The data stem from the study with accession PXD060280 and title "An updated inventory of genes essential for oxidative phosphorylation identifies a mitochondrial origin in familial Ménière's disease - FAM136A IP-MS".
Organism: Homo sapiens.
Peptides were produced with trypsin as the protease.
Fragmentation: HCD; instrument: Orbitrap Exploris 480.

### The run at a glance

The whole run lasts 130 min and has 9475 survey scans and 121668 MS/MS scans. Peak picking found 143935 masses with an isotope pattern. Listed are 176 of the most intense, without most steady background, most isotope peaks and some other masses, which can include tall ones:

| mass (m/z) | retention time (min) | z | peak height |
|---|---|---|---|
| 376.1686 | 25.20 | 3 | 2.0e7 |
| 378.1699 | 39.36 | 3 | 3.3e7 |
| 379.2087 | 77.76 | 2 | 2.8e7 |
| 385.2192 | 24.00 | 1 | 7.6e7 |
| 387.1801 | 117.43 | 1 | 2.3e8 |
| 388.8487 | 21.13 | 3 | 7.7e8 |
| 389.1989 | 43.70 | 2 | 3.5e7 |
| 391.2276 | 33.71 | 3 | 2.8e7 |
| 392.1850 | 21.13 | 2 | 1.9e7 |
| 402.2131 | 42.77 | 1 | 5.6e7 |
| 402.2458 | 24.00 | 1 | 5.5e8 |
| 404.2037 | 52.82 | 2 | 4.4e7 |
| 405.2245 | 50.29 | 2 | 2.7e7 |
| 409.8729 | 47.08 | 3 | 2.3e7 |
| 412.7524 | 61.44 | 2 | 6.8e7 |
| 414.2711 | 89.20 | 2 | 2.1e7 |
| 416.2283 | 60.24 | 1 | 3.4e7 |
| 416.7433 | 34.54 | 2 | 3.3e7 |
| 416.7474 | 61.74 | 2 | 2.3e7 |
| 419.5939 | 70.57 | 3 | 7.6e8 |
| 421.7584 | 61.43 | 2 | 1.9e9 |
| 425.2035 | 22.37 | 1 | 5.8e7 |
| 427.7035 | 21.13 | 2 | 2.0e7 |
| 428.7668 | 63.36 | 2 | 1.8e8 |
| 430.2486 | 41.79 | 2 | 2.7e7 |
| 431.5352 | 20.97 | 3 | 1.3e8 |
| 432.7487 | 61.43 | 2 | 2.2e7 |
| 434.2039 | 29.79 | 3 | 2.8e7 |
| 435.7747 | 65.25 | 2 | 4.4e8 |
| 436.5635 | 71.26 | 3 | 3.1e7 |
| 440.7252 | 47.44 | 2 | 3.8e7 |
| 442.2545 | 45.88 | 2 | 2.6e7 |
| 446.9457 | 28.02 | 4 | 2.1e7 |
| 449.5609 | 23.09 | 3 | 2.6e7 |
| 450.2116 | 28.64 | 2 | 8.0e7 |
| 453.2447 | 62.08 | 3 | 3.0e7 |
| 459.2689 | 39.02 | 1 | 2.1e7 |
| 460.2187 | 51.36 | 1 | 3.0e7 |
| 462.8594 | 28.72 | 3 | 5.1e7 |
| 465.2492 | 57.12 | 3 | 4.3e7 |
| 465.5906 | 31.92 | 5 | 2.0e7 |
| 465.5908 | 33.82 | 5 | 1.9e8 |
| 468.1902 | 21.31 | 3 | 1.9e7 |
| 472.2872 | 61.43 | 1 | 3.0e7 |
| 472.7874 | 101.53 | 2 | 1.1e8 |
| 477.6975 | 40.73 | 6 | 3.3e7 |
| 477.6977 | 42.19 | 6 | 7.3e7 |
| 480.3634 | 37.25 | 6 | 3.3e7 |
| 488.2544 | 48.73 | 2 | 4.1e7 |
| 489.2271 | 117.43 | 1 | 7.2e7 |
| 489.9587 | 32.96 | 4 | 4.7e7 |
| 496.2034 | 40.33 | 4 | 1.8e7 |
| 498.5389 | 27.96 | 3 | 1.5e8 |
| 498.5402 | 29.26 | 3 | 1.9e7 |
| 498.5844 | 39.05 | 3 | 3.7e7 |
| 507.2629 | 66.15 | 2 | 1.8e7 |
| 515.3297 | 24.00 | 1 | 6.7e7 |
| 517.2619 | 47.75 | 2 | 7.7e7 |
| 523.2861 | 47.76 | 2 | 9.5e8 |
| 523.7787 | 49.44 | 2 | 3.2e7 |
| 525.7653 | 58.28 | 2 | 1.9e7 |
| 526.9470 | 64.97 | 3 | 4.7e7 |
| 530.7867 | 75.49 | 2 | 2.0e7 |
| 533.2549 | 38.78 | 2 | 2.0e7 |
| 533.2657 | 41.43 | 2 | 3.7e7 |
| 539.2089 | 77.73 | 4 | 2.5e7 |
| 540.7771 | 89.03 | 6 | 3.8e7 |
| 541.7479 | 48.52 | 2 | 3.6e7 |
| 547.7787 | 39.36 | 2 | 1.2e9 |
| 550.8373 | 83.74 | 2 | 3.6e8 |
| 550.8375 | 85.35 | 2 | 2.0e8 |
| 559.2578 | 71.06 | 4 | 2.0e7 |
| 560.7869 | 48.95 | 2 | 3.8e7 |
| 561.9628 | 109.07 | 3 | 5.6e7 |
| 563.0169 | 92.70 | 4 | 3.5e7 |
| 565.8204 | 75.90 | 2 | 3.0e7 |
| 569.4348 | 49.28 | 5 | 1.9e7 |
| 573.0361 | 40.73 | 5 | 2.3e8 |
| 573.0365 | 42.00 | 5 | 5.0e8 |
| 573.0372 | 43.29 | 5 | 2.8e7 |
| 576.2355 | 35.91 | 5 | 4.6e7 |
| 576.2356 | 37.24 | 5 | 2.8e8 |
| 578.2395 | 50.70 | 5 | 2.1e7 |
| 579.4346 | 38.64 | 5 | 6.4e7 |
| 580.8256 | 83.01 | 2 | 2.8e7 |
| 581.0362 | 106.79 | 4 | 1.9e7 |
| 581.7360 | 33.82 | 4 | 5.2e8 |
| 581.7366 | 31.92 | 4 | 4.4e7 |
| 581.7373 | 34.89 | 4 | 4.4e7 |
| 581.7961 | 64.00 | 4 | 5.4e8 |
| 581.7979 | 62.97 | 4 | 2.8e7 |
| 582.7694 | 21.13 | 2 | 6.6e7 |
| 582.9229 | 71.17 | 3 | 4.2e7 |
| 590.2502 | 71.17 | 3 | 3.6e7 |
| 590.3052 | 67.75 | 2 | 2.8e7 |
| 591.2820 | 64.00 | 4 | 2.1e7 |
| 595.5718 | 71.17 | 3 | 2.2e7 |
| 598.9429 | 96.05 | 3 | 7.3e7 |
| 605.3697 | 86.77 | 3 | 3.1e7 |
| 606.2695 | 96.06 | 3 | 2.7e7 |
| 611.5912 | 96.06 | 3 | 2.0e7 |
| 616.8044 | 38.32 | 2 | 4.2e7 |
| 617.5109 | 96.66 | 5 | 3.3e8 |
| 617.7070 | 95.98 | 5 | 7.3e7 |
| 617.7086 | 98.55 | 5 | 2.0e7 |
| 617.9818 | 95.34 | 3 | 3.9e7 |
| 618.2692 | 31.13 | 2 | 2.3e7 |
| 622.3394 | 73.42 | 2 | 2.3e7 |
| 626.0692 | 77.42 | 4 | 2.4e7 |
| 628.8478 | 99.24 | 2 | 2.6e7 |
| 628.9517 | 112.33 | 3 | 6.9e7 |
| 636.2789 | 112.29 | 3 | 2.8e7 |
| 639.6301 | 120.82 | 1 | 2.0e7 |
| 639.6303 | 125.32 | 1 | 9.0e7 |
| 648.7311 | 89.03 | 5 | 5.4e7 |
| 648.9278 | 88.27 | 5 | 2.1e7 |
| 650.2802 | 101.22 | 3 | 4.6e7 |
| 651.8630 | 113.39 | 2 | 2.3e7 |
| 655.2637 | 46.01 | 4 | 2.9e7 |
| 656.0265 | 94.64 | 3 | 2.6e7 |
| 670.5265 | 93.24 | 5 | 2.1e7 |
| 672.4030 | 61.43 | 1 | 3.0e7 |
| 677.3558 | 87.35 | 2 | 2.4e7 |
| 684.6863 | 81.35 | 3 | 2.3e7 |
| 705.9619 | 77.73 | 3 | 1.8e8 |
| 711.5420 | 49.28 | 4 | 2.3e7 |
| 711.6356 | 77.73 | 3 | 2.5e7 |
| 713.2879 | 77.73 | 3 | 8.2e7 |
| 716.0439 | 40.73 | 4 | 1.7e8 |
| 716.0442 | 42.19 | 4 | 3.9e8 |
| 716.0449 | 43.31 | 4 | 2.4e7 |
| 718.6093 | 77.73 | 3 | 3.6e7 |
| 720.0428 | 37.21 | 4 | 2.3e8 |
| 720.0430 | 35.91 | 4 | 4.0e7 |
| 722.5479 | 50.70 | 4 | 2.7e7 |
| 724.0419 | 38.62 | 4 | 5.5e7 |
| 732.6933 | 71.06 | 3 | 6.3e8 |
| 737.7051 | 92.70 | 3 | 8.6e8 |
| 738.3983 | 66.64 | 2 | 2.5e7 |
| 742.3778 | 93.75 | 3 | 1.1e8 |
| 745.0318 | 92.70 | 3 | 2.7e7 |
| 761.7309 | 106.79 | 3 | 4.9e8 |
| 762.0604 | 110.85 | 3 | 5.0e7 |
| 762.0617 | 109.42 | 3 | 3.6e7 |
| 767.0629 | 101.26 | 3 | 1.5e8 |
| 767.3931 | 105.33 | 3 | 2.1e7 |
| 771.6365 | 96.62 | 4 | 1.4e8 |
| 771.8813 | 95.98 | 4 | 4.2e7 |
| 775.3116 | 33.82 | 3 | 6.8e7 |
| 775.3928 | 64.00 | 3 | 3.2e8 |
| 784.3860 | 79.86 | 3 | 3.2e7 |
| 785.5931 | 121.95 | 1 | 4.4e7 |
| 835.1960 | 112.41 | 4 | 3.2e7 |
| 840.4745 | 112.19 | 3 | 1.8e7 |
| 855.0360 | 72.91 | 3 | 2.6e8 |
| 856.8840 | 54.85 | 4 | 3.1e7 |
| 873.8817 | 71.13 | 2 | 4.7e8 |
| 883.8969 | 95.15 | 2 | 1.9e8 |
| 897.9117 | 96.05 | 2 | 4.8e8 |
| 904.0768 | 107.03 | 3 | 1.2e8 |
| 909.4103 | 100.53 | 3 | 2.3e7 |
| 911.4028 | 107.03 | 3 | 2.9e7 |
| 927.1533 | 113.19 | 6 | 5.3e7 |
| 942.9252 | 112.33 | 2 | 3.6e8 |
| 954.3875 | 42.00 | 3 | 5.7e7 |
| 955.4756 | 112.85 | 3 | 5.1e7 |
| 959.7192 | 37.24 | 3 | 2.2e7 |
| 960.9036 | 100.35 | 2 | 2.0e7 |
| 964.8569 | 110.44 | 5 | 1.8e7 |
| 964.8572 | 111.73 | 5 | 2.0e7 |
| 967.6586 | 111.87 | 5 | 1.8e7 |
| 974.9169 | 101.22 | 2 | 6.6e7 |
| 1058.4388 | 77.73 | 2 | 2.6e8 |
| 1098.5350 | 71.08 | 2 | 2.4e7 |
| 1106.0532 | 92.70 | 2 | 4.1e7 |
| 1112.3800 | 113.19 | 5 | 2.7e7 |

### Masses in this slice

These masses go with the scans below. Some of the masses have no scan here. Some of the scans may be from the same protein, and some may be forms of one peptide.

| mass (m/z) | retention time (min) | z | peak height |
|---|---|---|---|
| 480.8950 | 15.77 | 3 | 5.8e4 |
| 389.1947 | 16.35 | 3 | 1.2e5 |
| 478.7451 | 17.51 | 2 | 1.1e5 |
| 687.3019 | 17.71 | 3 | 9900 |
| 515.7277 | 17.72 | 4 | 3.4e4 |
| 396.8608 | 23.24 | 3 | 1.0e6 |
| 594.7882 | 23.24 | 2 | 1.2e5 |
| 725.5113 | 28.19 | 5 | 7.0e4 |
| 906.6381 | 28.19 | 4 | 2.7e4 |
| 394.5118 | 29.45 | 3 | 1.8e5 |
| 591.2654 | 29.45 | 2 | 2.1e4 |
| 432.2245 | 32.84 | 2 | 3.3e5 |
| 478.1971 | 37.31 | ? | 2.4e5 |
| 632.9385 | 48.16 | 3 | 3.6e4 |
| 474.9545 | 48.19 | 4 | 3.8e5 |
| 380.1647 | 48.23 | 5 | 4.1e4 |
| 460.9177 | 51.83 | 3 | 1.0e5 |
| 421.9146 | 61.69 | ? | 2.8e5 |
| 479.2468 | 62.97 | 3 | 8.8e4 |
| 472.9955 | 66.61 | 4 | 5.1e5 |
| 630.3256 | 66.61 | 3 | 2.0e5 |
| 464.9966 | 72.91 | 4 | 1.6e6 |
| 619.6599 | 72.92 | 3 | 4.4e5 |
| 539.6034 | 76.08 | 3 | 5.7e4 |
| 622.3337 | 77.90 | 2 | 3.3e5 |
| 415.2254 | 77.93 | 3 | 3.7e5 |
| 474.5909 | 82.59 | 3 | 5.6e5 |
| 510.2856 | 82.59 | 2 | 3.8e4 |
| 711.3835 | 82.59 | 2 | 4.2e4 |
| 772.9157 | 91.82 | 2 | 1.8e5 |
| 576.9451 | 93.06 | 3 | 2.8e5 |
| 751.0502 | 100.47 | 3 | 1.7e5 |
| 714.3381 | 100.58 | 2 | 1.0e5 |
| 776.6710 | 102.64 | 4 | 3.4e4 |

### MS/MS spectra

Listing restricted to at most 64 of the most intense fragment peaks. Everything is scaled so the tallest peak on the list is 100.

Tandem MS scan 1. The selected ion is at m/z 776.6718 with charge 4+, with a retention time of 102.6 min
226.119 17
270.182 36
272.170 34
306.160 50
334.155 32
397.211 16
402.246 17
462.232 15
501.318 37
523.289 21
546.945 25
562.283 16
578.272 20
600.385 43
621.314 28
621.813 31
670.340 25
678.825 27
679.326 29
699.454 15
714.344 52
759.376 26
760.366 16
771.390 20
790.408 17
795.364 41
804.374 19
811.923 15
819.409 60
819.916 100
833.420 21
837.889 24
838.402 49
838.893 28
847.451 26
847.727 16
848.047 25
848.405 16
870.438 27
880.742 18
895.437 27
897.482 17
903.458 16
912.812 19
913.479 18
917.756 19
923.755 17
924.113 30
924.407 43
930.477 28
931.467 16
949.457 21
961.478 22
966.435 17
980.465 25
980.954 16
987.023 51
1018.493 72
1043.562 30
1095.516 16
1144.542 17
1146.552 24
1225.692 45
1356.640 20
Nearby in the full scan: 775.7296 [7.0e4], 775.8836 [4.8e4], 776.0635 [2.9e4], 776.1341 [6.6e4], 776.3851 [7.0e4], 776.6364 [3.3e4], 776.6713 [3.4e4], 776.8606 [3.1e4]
Ion assignments: 1225.692 (y12), 600.385 (y5), 501.318 (y4), 270.182 (b3), 847.451 (y16(2+)), 402.246 (y3), 931.467 (b18-NH3(2+)), 699.454 (y6)
Leading candidate: VGLVASQKNDLDAVALM[Oxidation]HPDGSAVVVVLNR
Confidence: high, 90%
Protein: Lysosomal acid glucosylceramidase (GBA1, P04062)

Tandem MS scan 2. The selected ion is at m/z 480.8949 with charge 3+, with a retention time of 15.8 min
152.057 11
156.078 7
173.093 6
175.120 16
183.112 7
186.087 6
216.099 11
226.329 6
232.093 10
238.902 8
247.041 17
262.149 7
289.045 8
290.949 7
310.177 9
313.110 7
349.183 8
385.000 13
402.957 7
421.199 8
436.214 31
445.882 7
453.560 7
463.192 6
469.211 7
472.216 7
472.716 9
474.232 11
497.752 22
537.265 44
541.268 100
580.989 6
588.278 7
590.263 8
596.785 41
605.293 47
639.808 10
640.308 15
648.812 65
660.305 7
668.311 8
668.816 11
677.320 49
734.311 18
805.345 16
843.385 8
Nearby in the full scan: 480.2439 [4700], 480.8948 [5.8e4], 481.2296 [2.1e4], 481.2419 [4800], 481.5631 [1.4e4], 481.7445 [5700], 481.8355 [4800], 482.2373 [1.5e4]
Ion assignments: 541.268 (y10(2+)), 648.812 (y12(2+)), 677.320 (y13(2+)), 605.293 (y11(2+)), 537.265 (y5), 596.785 (y11-NH3(2+)), 436.214 (y4), 497.752 (y9(2+)), 805.345 (b8), 175.120 (y1), 640.308 (y12-NH3(2+)), 216.099 (int(SQ)), 668.816 (y13-NH3(2+)), 639.808 (y12-H2O(2+)), 232.093 (b3), 668.311 (y13-H2O(2+)), 349.183 (y3), 590.263 (b12(2+)), 262.149 (y2)
Leading candidate: SGSQSSRDVTSSSR
Confidence: very high, 99%
Protein: Keratin, type I cytoskeletal 14 (KRT14, P02533) (or a close relative)

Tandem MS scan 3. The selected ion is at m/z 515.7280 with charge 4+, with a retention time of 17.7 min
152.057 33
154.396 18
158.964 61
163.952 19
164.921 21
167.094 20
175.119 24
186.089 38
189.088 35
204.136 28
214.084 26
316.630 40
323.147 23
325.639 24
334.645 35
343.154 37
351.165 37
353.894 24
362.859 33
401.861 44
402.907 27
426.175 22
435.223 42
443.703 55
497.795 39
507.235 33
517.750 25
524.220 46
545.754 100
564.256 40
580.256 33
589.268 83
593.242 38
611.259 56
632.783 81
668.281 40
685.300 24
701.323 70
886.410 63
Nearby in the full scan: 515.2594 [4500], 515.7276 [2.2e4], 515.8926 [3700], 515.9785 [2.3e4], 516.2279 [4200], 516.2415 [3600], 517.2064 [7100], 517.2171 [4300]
Ion assignments: 545.754 (y11(2+)), 589.268 (y12(2+)), 632.783 (y13(2+)), 701.323 (y7), 886.410 (y9), 611.259 (b7), 443.703 (y9(2+)), 524.220 (b6), 435.223 (y5), 564.256 (y6), 668.281 (b8), 593.242 (b7-H2O), 186.089 (b2), 351.165 (y7(2+)), 334.645 (b8(2+)), 580.256 (y12-H2O(2+)), 204.136 (y2), 325.639 (b8-H2O(2+)), 323.147 (b3)
Leading candidate: GQHGSGSGQSSGFGQHESGSGK
Confidence: very high, 99%
Protein: Filaggrin-2 (FLG2, Q5D862)

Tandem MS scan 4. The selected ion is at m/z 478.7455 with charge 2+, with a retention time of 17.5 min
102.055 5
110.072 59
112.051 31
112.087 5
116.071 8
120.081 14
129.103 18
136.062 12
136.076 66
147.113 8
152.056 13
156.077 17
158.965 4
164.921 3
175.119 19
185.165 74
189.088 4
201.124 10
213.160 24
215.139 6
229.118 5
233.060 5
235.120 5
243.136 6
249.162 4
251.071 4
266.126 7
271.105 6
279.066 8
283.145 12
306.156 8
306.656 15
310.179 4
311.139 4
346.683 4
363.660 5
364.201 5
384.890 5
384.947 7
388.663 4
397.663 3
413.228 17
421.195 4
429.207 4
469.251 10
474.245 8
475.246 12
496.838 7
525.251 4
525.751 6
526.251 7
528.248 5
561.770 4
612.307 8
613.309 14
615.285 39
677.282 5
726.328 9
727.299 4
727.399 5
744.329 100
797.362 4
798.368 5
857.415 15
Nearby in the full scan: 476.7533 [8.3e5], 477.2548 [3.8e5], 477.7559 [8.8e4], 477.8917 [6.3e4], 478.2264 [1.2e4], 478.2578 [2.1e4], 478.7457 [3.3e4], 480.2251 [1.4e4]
Ion assignments: 744.329 (y6), 185.165 (a2), 110.072 (imm. H), 615.285 (y5), 213.160 (b2), 175.119 (y1), 413.228 (y3), 857.415 (y7), 526.251 (b5-H2O), 243.136 (int(IE)), 215.139 (int(IE-CO)), 102.055 (imm. E), 363.660 (y6-H2O(2+)), 112.087 (imm. R-NH3), 528.248 (y4), 429.207 (y7(2+)), 727.299 (y6-NH3)
Leading candidate: VIESDTHR
Confidence: very high, 99%
Protein: Neugrin (NGRN, Q9NPE2)

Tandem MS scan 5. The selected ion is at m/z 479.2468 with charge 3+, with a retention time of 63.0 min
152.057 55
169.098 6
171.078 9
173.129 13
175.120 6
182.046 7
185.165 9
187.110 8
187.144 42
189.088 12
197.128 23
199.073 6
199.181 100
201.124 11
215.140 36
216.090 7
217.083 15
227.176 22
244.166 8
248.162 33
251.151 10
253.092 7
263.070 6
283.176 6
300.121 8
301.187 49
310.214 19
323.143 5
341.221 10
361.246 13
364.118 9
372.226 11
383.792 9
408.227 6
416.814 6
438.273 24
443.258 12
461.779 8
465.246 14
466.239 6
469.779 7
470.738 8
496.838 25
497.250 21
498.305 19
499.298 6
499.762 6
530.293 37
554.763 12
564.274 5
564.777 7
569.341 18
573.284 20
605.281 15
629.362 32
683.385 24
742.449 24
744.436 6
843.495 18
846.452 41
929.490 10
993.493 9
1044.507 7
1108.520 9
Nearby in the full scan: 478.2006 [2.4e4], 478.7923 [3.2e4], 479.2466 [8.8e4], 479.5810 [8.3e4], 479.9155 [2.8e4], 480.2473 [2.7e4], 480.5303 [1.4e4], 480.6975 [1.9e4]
Ion assignments: 199.181 (a2), 846.452 (y7), 248.162 (y2), 683.385 (y6), 227.176 (b2), 497.250 (y8(2+)), 573.284 (y10-CH4SO(2+)), 310.214 (b3-H2O), 498.305 (y4), 569.341 (y5), 605.281 (y10(2+)), 465.246 (y8-CH4SO(2+)), 361.246 (y3), 443.258 (b4), 554.763 (y9(2+)), 929.490 (y8-CH4SO), 1108.520 (y9), 364.118 (int(TDM[Oxidation])), 993.493 (y8)
Leading candidate: LLTDM[Oxidation]YNAHLTK
Confidence: very high, 99%
Protein: Pseudouridylate synthase TRUB2, mitochondrial (TRUB2, O95900)

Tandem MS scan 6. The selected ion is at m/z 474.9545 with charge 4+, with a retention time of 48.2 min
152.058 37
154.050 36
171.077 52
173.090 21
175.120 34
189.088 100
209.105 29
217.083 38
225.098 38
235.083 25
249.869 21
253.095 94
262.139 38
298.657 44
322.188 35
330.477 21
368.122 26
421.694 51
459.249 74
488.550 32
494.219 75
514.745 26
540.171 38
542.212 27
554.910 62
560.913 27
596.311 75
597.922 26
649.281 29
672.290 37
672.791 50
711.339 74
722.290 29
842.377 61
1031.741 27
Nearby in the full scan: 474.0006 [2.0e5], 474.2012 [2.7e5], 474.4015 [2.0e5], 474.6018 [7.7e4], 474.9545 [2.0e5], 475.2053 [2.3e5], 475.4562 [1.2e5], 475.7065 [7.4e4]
Ion assignments: 189.088 (a2), 253.095 (int(DH)), 596.311 (y4), 494.219 (y12(3+)), 459.249 (y3), 711.339 (y5), 842.377 (y6), 421.694 (y6(2+)), 672.791 (y11(2+) 13C), 298.657 (y4(2+)), 225.098 (int(DH-CO)), 217.083 (b2), 672.290 (y11(2+)), 322.188 (y2), 175.120 (y1), 209.105 (int(AH)), 560.913 (y14(3+)), 514.745 (y8(2+))
Leading candidate: SEEAHAEDSVMDHHFR
Confidence: very high, 99%
Protein: SERPINE1 mRNA-binding protein 1 (SERBP1, Q8NC51)

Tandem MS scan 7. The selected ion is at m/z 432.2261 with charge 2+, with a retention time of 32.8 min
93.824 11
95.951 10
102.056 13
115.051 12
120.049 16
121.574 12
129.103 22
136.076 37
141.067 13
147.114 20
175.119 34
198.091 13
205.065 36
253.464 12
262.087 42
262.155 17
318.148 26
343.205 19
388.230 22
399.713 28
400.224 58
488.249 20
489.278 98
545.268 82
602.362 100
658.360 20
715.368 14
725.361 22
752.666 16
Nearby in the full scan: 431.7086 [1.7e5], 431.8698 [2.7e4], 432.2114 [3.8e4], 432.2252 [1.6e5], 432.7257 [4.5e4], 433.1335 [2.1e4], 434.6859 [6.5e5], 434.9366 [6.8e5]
Ion assignments: 602.362 (y5), 489.278 (y4), 400.224 (p-CH4SO(2+)), 262.087 (b3), 205.065 (b2), 175.119 (y1), 488.249 (b5), 262.155 (y2), 120.049 (a1), 141.067 (b2-CH4SO), 115.051 (int(GG))
Leading candidate: M[Oxidation]GGLLNSR
Confidence: high, 85%
Protein: Vitamin D 25-hydroxylase (CYP2R1, Q6VVX0)

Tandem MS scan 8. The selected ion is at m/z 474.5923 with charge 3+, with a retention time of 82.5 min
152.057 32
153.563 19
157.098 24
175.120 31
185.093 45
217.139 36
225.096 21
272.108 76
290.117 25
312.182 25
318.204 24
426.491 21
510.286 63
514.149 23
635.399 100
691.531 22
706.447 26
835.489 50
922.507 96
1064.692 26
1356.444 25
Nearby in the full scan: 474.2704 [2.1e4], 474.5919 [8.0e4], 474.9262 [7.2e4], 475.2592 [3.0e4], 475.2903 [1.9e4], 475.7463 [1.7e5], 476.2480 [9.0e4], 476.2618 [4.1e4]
Ion assignments: 635.399 (y5), 922.507 (y8), 272.108 (b3-H2O), 510.286 (y9(2+)), 835.489 (y7), 185.093 (int(PS)), 175.120 (y1), 706.447 (y6), 312.182 (y2), 290.117 (b3), 157.098 (int(PS-CO)), 318.204 (y5(2+))
Leading candidate: GTMIPSEAPLLHR
Confidence: very high, 99%
Protein: Large ribosomal subunit protein uL24m (MRPL24, Q96A35)

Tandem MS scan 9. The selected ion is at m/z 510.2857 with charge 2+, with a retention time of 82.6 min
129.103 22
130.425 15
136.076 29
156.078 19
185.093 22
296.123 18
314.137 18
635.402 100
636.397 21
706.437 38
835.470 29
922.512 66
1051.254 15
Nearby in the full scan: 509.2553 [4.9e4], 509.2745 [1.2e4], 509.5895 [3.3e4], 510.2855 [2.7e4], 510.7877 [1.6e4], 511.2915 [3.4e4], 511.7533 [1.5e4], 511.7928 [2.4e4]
Against scan 8, the neutral mass is about 402.20 Da lighter. The two peak together, so the shorter may have broken off the longer in the ion source. Recurring here: that scan's y5, y6, y7 and y8.
Ion assignments: 635.402 (y5), 922.512 (y8), 706.437 (y6), 835.470 (y7), 185.093 (b2), 314.137 (b3), 296.123 (b3-H2O)
Leading candidate: PSEAPLLHR
Confidence: very high, 99%
Protein: Large ribosomal subunit protein uL24m (MRPL24, Q96A35)

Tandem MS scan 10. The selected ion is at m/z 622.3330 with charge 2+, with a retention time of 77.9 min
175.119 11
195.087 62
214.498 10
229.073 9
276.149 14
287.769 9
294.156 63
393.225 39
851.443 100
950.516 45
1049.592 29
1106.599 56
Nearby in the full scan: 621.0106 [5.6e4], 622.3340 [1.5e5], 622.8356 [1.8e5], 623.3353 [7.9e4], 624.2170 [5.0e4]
Ion assignments: 851.443 (y7), 294.156 (b3), 195.087 (b2), 1106.599 (y10), 950.516 (y8), 393.225 (b4), 1049.592 (y9), 276.149 (b3-H2O), 175.119 (y1)
Leading candidate: HGVVPLATYMR
Confidence: very high, 99%
Protein: Large ribosomal subunit protein eL21 (RPL21, P46778)

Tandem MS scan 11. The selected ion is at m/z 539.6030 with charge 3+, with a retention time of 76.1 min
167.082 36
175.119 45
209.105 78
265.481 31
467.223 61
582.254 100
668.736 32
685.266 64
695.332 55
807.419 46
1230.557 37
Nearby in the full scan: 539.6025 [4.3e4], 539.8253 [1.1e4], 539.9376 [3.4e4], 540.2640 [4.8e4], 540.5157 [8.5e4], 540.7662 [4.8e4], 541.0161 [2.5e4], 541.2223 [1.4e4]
Ion assignments: 582.254 (y4), 467.223 (b4), 695.332 (b6), 175.119 (y1)
Leading candidate: LTHDVELNLDYER
Confidence: high, 90%
Protein: Transferrin receptor protein 1 (TFRC, P02786)

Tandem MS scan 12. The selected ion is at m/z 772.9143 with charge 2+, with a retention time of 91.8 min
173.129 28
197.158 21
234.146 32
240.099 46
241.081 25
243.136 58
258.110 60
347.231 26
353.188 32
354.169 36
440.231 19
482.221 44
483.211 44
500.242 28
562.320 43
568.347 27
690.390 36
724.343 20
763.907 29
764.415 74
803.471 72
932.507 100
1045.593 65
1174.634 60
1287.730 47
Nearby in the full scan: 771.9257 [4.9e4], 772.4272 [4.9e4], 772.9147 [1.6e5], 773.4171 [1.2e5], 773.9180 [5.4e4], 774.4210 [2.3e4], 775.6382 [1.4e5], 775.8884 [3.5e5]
Ion assignments: 932.507 (y8), 764.415 (p-NH3(2+)), 803.471 (y7), 1045.593 (y9), 1174.634 (y10), 258.110 (b2), 243.136 (int(EL)), 1287.730 (y11), 240.099 (b2-H2O), 482.221 (b4-H2O), 483.211 (b4-NH3), 562.320 (y5), 690.390 (y6), 354.169 (b3-NH3), 234.146 (y2), 353.188 (b3-H2O), 763.907 (p-H2O(2+)), 500.242 (b4), 347.231 (y3), 241.081 (b2-NH3), 724.343 (b6-H2O)
Leading candidate: QELEIELQSQLSK
Confidence: very high, 99%
Protein: Keratin, type I cytoskeletal 9 (KRT9, P35527) (or a close relative)

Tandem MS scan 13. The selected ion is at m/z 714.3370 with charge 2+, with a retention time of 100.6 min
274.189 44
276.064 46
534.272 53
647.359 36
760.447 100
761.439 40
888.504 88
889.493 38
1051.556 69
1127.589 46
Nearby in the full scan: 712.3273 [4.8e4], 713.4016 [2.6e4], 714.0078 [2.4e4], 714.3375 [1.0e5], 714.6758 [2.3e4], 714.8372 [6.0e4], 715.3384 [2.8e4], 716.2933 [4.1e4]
Ion assignments: 760.447 (y6), 888.504 (y7), 1051.556 (y8), 534.272 (y4), 276.064 (b2), 274.189 (y2), 647.359 (y5)
Leading candidate: C[Carbamidomethyl]DTYQLIMEVR
Confidence: very high, 99%
Protein: Desmocollin-1 (DSC1, Q08554)

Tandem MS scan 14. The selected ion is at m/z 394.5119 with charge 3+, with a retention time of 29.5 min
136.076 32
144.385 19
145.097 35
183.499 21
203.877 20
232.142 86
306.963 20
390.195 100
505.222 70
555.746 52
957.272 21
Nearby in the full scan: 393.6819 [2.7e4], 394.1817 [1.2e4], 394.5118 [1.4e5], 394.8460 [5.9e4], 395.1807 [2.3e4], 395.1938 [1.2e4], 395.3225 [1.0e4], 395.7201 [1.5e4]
Ion assignments: 390.195 (y6(2+)), 232.142 (y2), 505.222 (y8(2+)), 555.746 (y9(2+)), 145.097 (a2)
Leading candidate: ATDDFREDGR
Confidence: high, 90%
Protein: Pseudouridylate synthase TRUB2, mitochondrial (TRUB2, O95900)

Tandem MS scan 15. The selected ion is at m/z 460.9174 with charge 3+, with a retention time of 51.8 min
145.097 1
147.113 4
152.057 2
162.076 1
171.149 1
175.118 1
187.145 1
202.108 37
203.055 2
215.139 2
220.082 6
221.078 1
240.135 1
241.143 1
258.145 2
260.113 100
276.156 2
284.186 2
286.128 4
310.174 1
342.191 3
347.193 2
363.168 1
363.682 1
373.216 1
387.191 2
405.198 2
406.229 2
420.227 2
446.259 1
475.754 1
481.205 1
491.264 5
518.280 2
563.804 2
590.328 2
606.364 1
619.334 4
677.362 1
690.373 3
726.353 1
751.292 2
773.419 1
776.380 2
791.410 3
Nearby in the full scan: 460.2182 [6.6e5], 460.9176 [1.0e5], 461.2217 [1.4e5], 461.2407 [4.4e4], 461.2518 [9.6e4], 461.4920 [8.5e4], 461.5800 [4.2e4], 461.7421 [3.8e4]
Ion assignments: 491.264 (b4), 147.113 (y1), 619.334 (y5), 690.373 (y6), 791.410 (y7), 387.191 (y3-H2O), 276.156 (y2), 258.145 (y2-H2O), 518.280 (y4), 420.227 (b3), 405.198 (y3), 590.328 (b5), 310.174 (y5(2+)), 773.419 (y7-H2O)
Leading candidate: KYQAVTATLEEK
Confidence: very high, 99%
Protein: Large ribosomal subunit protein uL13 (RPL13A, P40429) (or a close relative)

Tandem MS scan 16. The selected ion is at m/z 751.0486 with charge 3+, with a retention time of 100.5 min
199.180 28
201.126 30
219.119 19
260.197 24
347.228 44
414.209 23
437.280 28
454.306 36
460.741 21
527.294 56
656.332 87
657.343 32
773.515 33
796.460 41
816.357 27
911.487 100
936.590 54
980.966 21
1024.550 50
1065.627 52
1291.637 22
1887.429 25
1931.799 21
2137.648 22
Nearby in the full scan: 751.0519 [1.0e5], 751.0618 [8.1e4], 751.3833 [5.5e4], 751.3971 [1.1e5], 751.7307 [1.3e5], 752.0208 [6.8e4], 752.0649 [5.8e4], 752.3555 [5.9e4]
Ion assignments: 656.332 (b5), 527.294 (b4), 936.590 (y8), 1065.627 (y9), 347.228 (y3), 773.515 (y7), 816.357 (b6), 260.197 (y2), 414.209 (b3)
Leading candidate: RQEIEC[Carbamidomethyl]QNQEYSLLLSIK
Confidence: very high, 99%
Protein: Keratin, type I cytoskeletal 9 (KRT9, P35527) (or a close relative)

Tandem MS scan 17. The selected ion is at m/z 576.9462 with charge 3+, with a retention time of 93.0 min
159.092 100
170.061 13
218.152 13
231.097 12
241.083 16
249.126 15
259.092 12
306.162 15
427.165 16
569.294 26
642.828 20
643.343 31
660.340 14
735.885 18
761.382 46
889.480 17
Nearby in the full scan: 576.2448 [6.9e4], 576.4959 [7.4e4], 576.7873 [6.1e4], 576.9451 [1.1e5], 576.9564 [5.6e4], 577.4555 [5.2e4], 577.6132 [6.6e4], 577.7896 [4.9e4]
Ion assignments: 159.092 (imm. W), 761.382 (y6), 569.294 (y9(2+)), 642.828 (y10(2+)), 735.885 (y11(2+)), 889.480 (y7), 427.165 (b3-H2O), 241.083 (b2-H2O), 249.126 (int(FT)), 660.340 (y5), 259.092 (b2), 231.097 (a2)
Leading candidate: EEWFFTKTEELNR
Confidence: very high, 99%
Protein: Keratin, type I cytoskeletal 14 (KRT14, P02533) (or a close relative)

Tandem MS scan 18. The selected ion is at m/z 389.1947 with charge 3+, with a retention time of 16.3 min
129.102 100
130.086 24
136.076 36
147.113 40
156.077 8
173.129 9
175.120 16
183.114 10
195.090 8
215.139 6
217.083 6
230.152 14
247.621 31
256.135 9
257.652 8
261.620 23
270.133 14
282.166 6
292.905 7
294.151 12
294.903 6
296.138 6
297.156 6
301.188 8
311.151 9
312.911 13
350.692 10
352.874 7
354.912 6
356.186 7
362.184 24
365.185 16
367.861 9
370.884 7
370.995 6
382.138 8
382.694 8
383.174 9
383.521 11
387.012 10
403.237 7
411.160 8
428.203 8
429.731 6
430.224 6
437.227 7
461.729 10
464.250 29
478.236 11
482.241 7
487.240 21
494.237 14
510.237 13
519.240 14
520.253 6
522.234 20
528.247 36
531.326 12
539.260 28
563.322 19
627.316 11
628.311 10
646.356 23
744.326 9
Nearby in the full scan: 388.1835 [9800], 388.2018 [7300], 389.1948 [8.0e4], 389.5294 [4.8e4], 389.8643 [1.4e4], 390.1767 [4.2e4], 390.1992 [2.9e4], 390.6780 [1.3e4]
Ion assignments: 129.102 (y1-H2O), 147.113 (y1), 136.076 (imm. Y), 528.247 (y4), 464.250 (y4-CH4SO), 539.260 (b5), 130.086 (y1-NH3), 261.620 (b5-NH3(2+)), 487.240 (y9-CH4SO(2+)), 522.234 (b5-NH3), 563.322 (y5-CH4SO), 365.185 (y3), 230.152 (y2-CH4SO), 519.240 (y9(2+)), 270.133 (b5(2+)), 510.237 (b9(2+)), 294.151 (y2), 627.316 (y5), 383.521 (p-NH3(3+)), 461.729 (y8(2+)), 350.692 (y6-CH4SO(2+)), 367.861 (p-CH4SO(3+)), 311.151 (b6-NH3(2+)), 301.188 (y3-CH4SO), 428.203 (b8-NH3(2+)), 382.694 (y6(2+)), 411.160 (int(DTGH)), 429.731 (y8-CH4SO(2+)), 296.138 (int(TGH))
Leading candidate: KDTGHVYAM[Oxidation]K
Confidence: very high, 99%
Protein: Serine/threonine-protein kinase 38 (STK38, Q15208)

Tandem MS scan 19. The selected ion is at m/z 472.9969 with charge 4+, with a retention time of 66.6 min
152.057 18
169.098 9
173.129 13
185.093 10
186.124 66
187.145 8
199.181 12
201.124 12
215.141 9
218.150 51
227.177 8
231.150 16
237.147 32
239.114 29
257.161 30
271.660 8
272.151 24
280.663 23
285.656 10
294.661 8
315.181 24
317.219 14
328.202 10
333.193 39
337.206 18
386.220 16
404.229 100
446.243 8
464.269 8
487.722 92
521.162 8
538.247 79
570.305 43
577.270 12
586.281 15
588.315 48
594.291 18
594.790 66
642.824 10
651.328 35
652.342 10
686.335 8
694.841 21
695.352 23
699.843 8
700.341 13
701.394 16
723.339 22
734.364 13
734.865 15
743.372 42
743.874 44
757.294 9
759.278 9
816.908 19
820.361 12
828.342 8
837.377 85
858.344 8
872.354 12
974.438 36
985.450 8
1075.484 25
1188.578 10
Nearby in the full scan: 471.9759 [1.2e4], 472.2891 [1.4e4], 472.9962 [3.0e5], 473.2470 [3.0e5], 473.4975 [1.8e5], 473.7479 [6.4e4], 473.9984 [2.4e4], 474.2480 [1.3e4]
Ion assignments: 404.229 (b4), 487.722 (y8(2+)), 837.377 (y7), 538.247 (y9(2+)), 594.790 (y10(2+)), 186.124 (int(GK)), 218.150 (y2), 588.315 (b6), 743.874 (y13(2+) 13C), 570.305 (b6-H2O), 743.372 (y13(2+)), 333.193 (int(GKF)), 974.438 (y8), 651.328 (y11(2+)), 257.161 (b3), 239.114 (int(TH)), 1075.484 (y9), 723.339 (y6), 694.841 (y12(2+)), 816.908 (y14(2+)), 594.291 (y5), 386.220 (b4-H2O), 701.394 (b7), 734.865 (y13-NH3(2+)), 586.281 (y10-NH3(2+)), 317.219 (y3), 734.364 (y13-H2O(2+)), 201.124 (y2-NH3), 199.181 (int(LL-CO)), 577.270 (y5-NH3), 285.656 (b6-H2O(2+)), 642.824 (y11-NH3(2+)), 185.093 (int(PS)), 1188.578 (y10), 215.141 (int(LT)), 187.145 (int(LT-CO)), 294.661 (b6(2+)), 227.177 (int(LL)), 686.335 (y12-NH3(2+))
Leading candidate: AGKFPSLLTHNENM[Dioxidation]VAK
Confidence: high, 85%
Protein: Large ribosomal subunit protein uL1 (RPL10A, P62906)

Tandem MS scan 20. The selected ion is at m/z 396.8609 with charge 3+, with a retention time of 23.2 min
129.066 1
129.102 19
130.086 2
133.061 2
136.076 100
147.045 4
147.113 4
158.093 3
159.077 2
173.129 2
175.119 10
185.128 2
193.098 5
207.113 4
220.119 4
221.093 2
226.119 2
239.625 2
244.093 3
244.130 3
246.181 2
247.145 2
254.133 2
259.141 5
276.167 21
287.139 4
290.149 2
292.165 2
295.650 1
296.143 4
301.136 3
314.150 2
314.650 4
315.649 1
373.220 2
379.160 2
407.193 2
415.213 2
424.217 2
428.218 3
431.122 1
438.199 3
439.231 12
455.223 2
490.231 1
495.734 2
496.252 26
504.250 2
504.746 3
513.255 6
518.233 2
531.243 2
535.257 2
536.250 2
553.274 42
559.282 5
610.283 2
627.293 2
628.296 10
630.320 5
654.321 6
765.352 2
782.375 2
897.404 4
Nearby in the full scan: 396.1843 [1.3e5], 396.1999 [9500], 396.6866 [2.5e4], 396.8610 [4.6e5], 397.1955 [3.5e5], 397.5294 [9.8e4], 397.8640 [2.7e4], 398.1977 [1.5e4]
Ion assignments: 136.076 (imm. Y), 553.274 (y5), 496.252 (y4), 276.167 (y2), 439.231 (y3), 175.119 (y1), 513.255 (y9(2+)), 654.321 (y6), 193.098 (int(GY-CO)), 259.141 (y2-NH3), 220.119 (y3(2+)), 897.404 (y8), 244.130 (int(KD)), 504.746 (y9-NH3(2+)), 158.093 (y1-NH3), 244.093 (int(DQ)), 292.165 (b2), 407.193 (b3), 504.250 (y9-H2O(2+)), 239.625 (y4-H2O(2+)), 159.077 (int(TG)), 765.352 (y7-NH3), 535.257 (b4), 221.093 (int(GY)), 536.250 (y5-NH3), 782.375 (y7), 379.160 (int(TGGY))
Leading candidate: YKDQTGGYTR
Confidence: very high, 99%
Protein: Large ribosomal subunit protein bL17m (MRPL17, Q9NRX2)

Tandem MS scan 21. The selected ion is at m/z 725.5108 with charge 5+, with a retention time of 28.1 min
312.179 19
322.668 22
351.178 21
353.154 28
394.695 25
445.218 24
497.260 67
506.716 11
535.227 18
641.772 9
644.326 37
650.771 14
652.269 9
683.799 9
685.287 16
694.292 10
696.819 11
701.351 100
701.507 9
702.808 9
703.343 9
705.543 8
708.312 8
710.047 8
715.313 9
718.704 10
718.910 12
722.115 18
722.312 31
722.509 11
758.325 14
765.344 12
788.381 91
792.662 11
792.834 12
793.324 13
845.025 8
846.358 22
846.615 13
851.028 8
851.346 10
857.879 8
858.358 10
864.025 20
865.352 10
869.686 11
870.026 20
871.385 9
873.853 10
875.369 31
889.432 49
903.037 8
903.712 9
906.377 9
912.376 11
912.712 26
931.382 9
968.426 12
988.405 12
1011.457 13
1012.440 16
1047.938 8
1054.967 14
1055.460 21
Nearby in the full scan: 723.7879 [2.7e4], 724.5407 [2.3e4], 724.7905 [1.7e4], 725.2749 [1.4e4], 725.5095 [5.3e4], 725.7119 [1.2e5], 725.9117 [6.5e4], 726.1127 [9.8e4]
Ion assignments: 701.351 (y6), 788.381 (y7), 497.260 (y4), 889.432 (y8), 644.326 (y5), 722.312 (p-NH3(5+) 13C), 875.369 (b8), 353.154 (b3), 912.712 (b28(3+) 13C), 394.695 (y7(2+)), 445.218 (y8(2+)), 322.668 (y5(2+)), 351.178 (y6(2+)), 1055.460 (y21(2+) 13C), 870.026 (b27(3+) 13C), 312.179 (y2), 535.227 (b10(2+)), 722.115 (p-NH3(5+)), 685.287 (b14-H2O(2+)), 1012.440 (b9), 1054.967 (y21(2+)), 650.771 (b13(2+)), 758.325 (b15(2+)), 793.324 (b16-NH3(2+)), 1011.457 (y20(2+)), 765.344 (y15(2+)), 792.834 (b16-H2O(2+)), 506.716 (b9(2+)), 912.376 (b28(3+)), 696.819 (y14(2+)), 722.509 (p-NH3(5+) 13C2), 792.662 (b24(3+)), 869.686 (b27(3+)), 694.292 (b14(2+)), 865.352 (b18-NH3(2+)), 873.853 (b18(2+)), 641.772 (b13-H2O(2+)), 871.385 (y27(3+)), 1047.938 (b21(2+)), 857.879 (y17(2+))
Leading candidate: SHQSSYGQHGSGSSQSSGYGQHGSSSGQTSGFGQHR
Confidence: very high, 99%
Protein: Filaggrin-2 (FLG2, Q5D862)

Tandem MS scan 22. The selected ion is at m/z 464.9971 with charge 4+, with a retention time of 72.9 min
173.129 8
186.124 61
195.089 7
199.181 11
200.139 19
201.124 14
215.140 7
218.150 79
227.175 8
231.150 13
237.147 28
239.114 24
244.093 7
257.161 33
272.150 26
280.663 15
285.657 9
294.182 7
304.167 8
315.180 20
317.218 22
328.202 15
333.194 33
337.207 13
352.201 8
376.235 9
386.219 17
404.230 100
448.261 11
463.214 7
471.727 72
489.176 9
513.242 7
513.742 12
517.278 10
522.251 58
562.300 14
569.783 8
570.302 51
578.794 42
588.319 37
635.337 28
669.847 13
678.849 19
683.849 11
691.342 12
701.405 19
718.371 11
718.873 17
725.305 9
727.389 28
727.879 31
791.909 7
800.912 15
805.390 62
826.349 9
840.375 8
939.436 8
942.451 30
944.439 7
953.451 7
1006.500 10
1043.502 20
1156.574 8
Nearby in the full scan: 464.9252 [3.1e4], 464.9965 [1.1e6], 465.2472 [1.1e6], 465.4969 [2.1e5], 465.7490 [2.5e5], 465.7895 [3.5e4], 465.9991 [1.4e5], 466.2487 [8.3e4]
Relative to scan 19, this peptide measures about 32.00 Da lighter. The peaks in common include that scan's b3, b4, b6, b7, y2 and y3. Shifted by that mass, divided by the ion's charge: scan 19's y5 to 562.300, y6 to 691.342, y7 to 805.390, y8 to 942.451, y8(2+) to 471.727.
Ion assignments: 404.230 (b4), 218.150 (y2), 471.727 (y8(2+)), 805.390 (y7), 186.124 (int(GK)), 522.251 (y9(2+)), 570.302 (b6-H2O), 578.794 (y10(2+)), 588.319 (b6), 257.161 (b3), 333.194 (int(GKF)), 942.451 (y8), 727.389 (y13(2+)), 635.337 (y11(2+)), 239.114 (int(TH)), 317.218 (y3), 1043.502 (y9), 678.849 (y12(2+)), 200.139 (y2-H2O), 701.405 (b7), 386.219 (b4-H2O), 718.873 (y13-NH3(2+)), 800.912 (y14(2+)), 562.300 (y5), 201.124 (y2-NH3), 669.847 (y12-H2O(2+)), 691.342 (y6), 513.742 (y9-NH3(2+)), 718.371 (y13-H2O(2+)), 448.261 (y4), 199.181 (int(LL-CO)), 285.657 (b6-H2O(2+)), 489.176 (int(NENM)), 376.235 (a4), 569.783 (y10-H2O(2+)), 352.201 (int(LTH)), 227.175 (int(LL)), 1156.574 (y10), 463.214 (y8-NH3(2+)), 791.909 (y14-H2O(2+)), 513.242 (y9-H2O(2+)), 244.093 (int(NE)), 215.140 (int(LT))
Leading candidate: AGKFPSLLTHNENMVAK
Confidence: very high, 99%
Protein: Large ribosomal subunit protein uL1 (RPL10A, P62906)

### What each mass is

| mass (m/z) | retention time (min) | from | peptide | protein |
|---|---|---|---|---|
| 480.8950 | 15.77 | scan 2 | SGSQSSRDVTSSSR | KRT14 (or a close relative) |
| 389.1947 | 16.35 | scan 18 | KDTGHVYAM[Oxidation]K | STK38 |
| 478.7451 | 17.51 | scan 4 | VIESDTHR | NGRN |
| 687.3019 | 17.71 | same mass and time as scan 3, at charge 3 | GQHGSGSGQSSGFGQHESGSGK | FLG2 |
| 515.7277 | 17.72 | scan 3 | GQHGSGSGQSSGFGQHESGSGK | FLG2 |
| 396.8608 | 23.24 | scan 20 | YKDQTGGYTR | MRPL17 |
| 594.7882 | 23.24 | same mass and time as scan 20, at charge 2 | YKDQTGGYTR | MRPL17 |
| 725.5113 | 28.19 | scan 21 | SHQSSYGQHGSGSSQSSGYGQHGSSSGQTSGFGQHR | FLG2 |
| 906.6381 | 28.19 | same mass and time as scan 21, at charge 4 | SHQSSYGQHGSGSSQSSGYGQHGSSSGQTSGFGQHR | FLG2 |
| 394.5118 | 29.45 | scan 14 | ATDDFREDGR | TRUB2 |
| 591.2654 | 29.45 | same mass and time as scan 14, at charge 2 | ATDDFREDGR | TRUB2 |
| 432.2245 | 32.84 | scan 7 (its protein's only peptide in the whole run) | M[Oxidation]GGLLNSR | CYP2R1 (rests on one peptide) |
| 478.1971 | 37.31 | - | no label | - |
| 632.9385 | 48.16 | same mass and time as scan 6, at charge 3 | SEEAHAEDSVMDHHFR | SERBP1 |
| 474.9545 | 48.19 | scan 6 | SEEAHAEDSVMDHHFR | SERBP1 |
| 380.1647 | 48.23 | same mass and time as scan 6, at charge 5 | SEEAHAEDSVMDHHFR | SERBP1 |
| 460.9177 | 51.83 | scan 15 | KYQAVTATLEEK | RPL13A (or a close relative) |
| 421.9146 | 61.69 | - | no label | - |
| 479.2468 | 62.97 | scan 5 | LLTDM[Oxidation]YNAHLTK | TRUB2 |
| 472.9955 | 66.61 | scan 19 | AGKFPSLLTHNENM[Dioxidation]VAK | RPL10A |
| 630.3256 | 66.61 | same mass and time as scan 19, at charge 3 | AGKFPSLLTHNENM[Dioxidation]VAK | RPL10A |
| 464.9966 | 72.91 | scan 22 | AGKFPSLLTHNENMVAK | RPL10A |
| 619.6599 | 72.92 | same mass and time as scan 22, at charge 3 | AGKFPSLLTHNENMVAK | RPL10A |
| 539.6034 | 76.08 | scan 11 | LTHDVELNLDYER | TFRC |
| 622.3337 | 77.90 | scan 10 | HGVVPLATYMR | RPL21 |
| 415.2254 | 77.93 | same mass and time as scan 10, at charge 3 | HGVVPLATYMR | RPL21 |
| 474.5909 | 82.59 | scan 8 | GTMIPSEAPLLHR | MRPL24 |
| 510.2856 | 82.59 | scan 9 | PSEAPLLHR | MRPL24 |
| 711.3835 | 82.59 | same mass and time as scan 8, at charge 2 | GTMIPSEAPLLHR | MRPL24 |
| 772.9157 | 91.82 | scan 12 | QELEIELQSQLSK | KRT9 (or a close relative) |
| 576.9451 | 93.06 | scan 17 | EEWFFTKTEELNR | KRT14 (or a close relative) |
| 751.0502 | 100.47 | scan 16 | RQEIEC[Carbamidomethyl]QNQEYSLLLSIK | KRT9 (or a close relative) |
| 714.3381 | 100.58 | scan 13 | C[Carbamidomethyl]DTYQLIMEVR | DSC1 |
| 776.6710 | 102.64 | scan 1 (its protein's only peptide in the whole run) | VGLVASQKNDLDAVALM[Oxidation]HPDGSAVVVVLNR | GBA1 (rests on one peptide) |

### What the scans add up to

- Scans 2 and 17: 2 peptides of Keratin, type I cytoskeletal 14 (KRT14, P02533). These scans cover residues 303-315 and 433-446 of its 472 residues.
- Scans 3 and 21: 2 peptides of Filaggrin-2 (FLG2, Q5D862). These scans cover residues 840-875 and 962-983 of its 2391 residues.
- Scans 5 and 14: 2 peptides of Pseudouridylate synthase TRUB2, mitochondrial (TRUB2, O95900). These scans cover residues 115-126 and 137-146 of its 331 residues.
- Scans 8 and 9: 2 peptides of Large ribosomal subunit protein uL24m (MRPL24, Q96A35). These scans cover residues 106-118 of its 216 residues.
- Scans 12 and 16: 2 peptides of Keratin, type I cytoskeletal 9 (KRT9, P35527). These scans cover residues 378-390 and 427-444 of its 623 residues.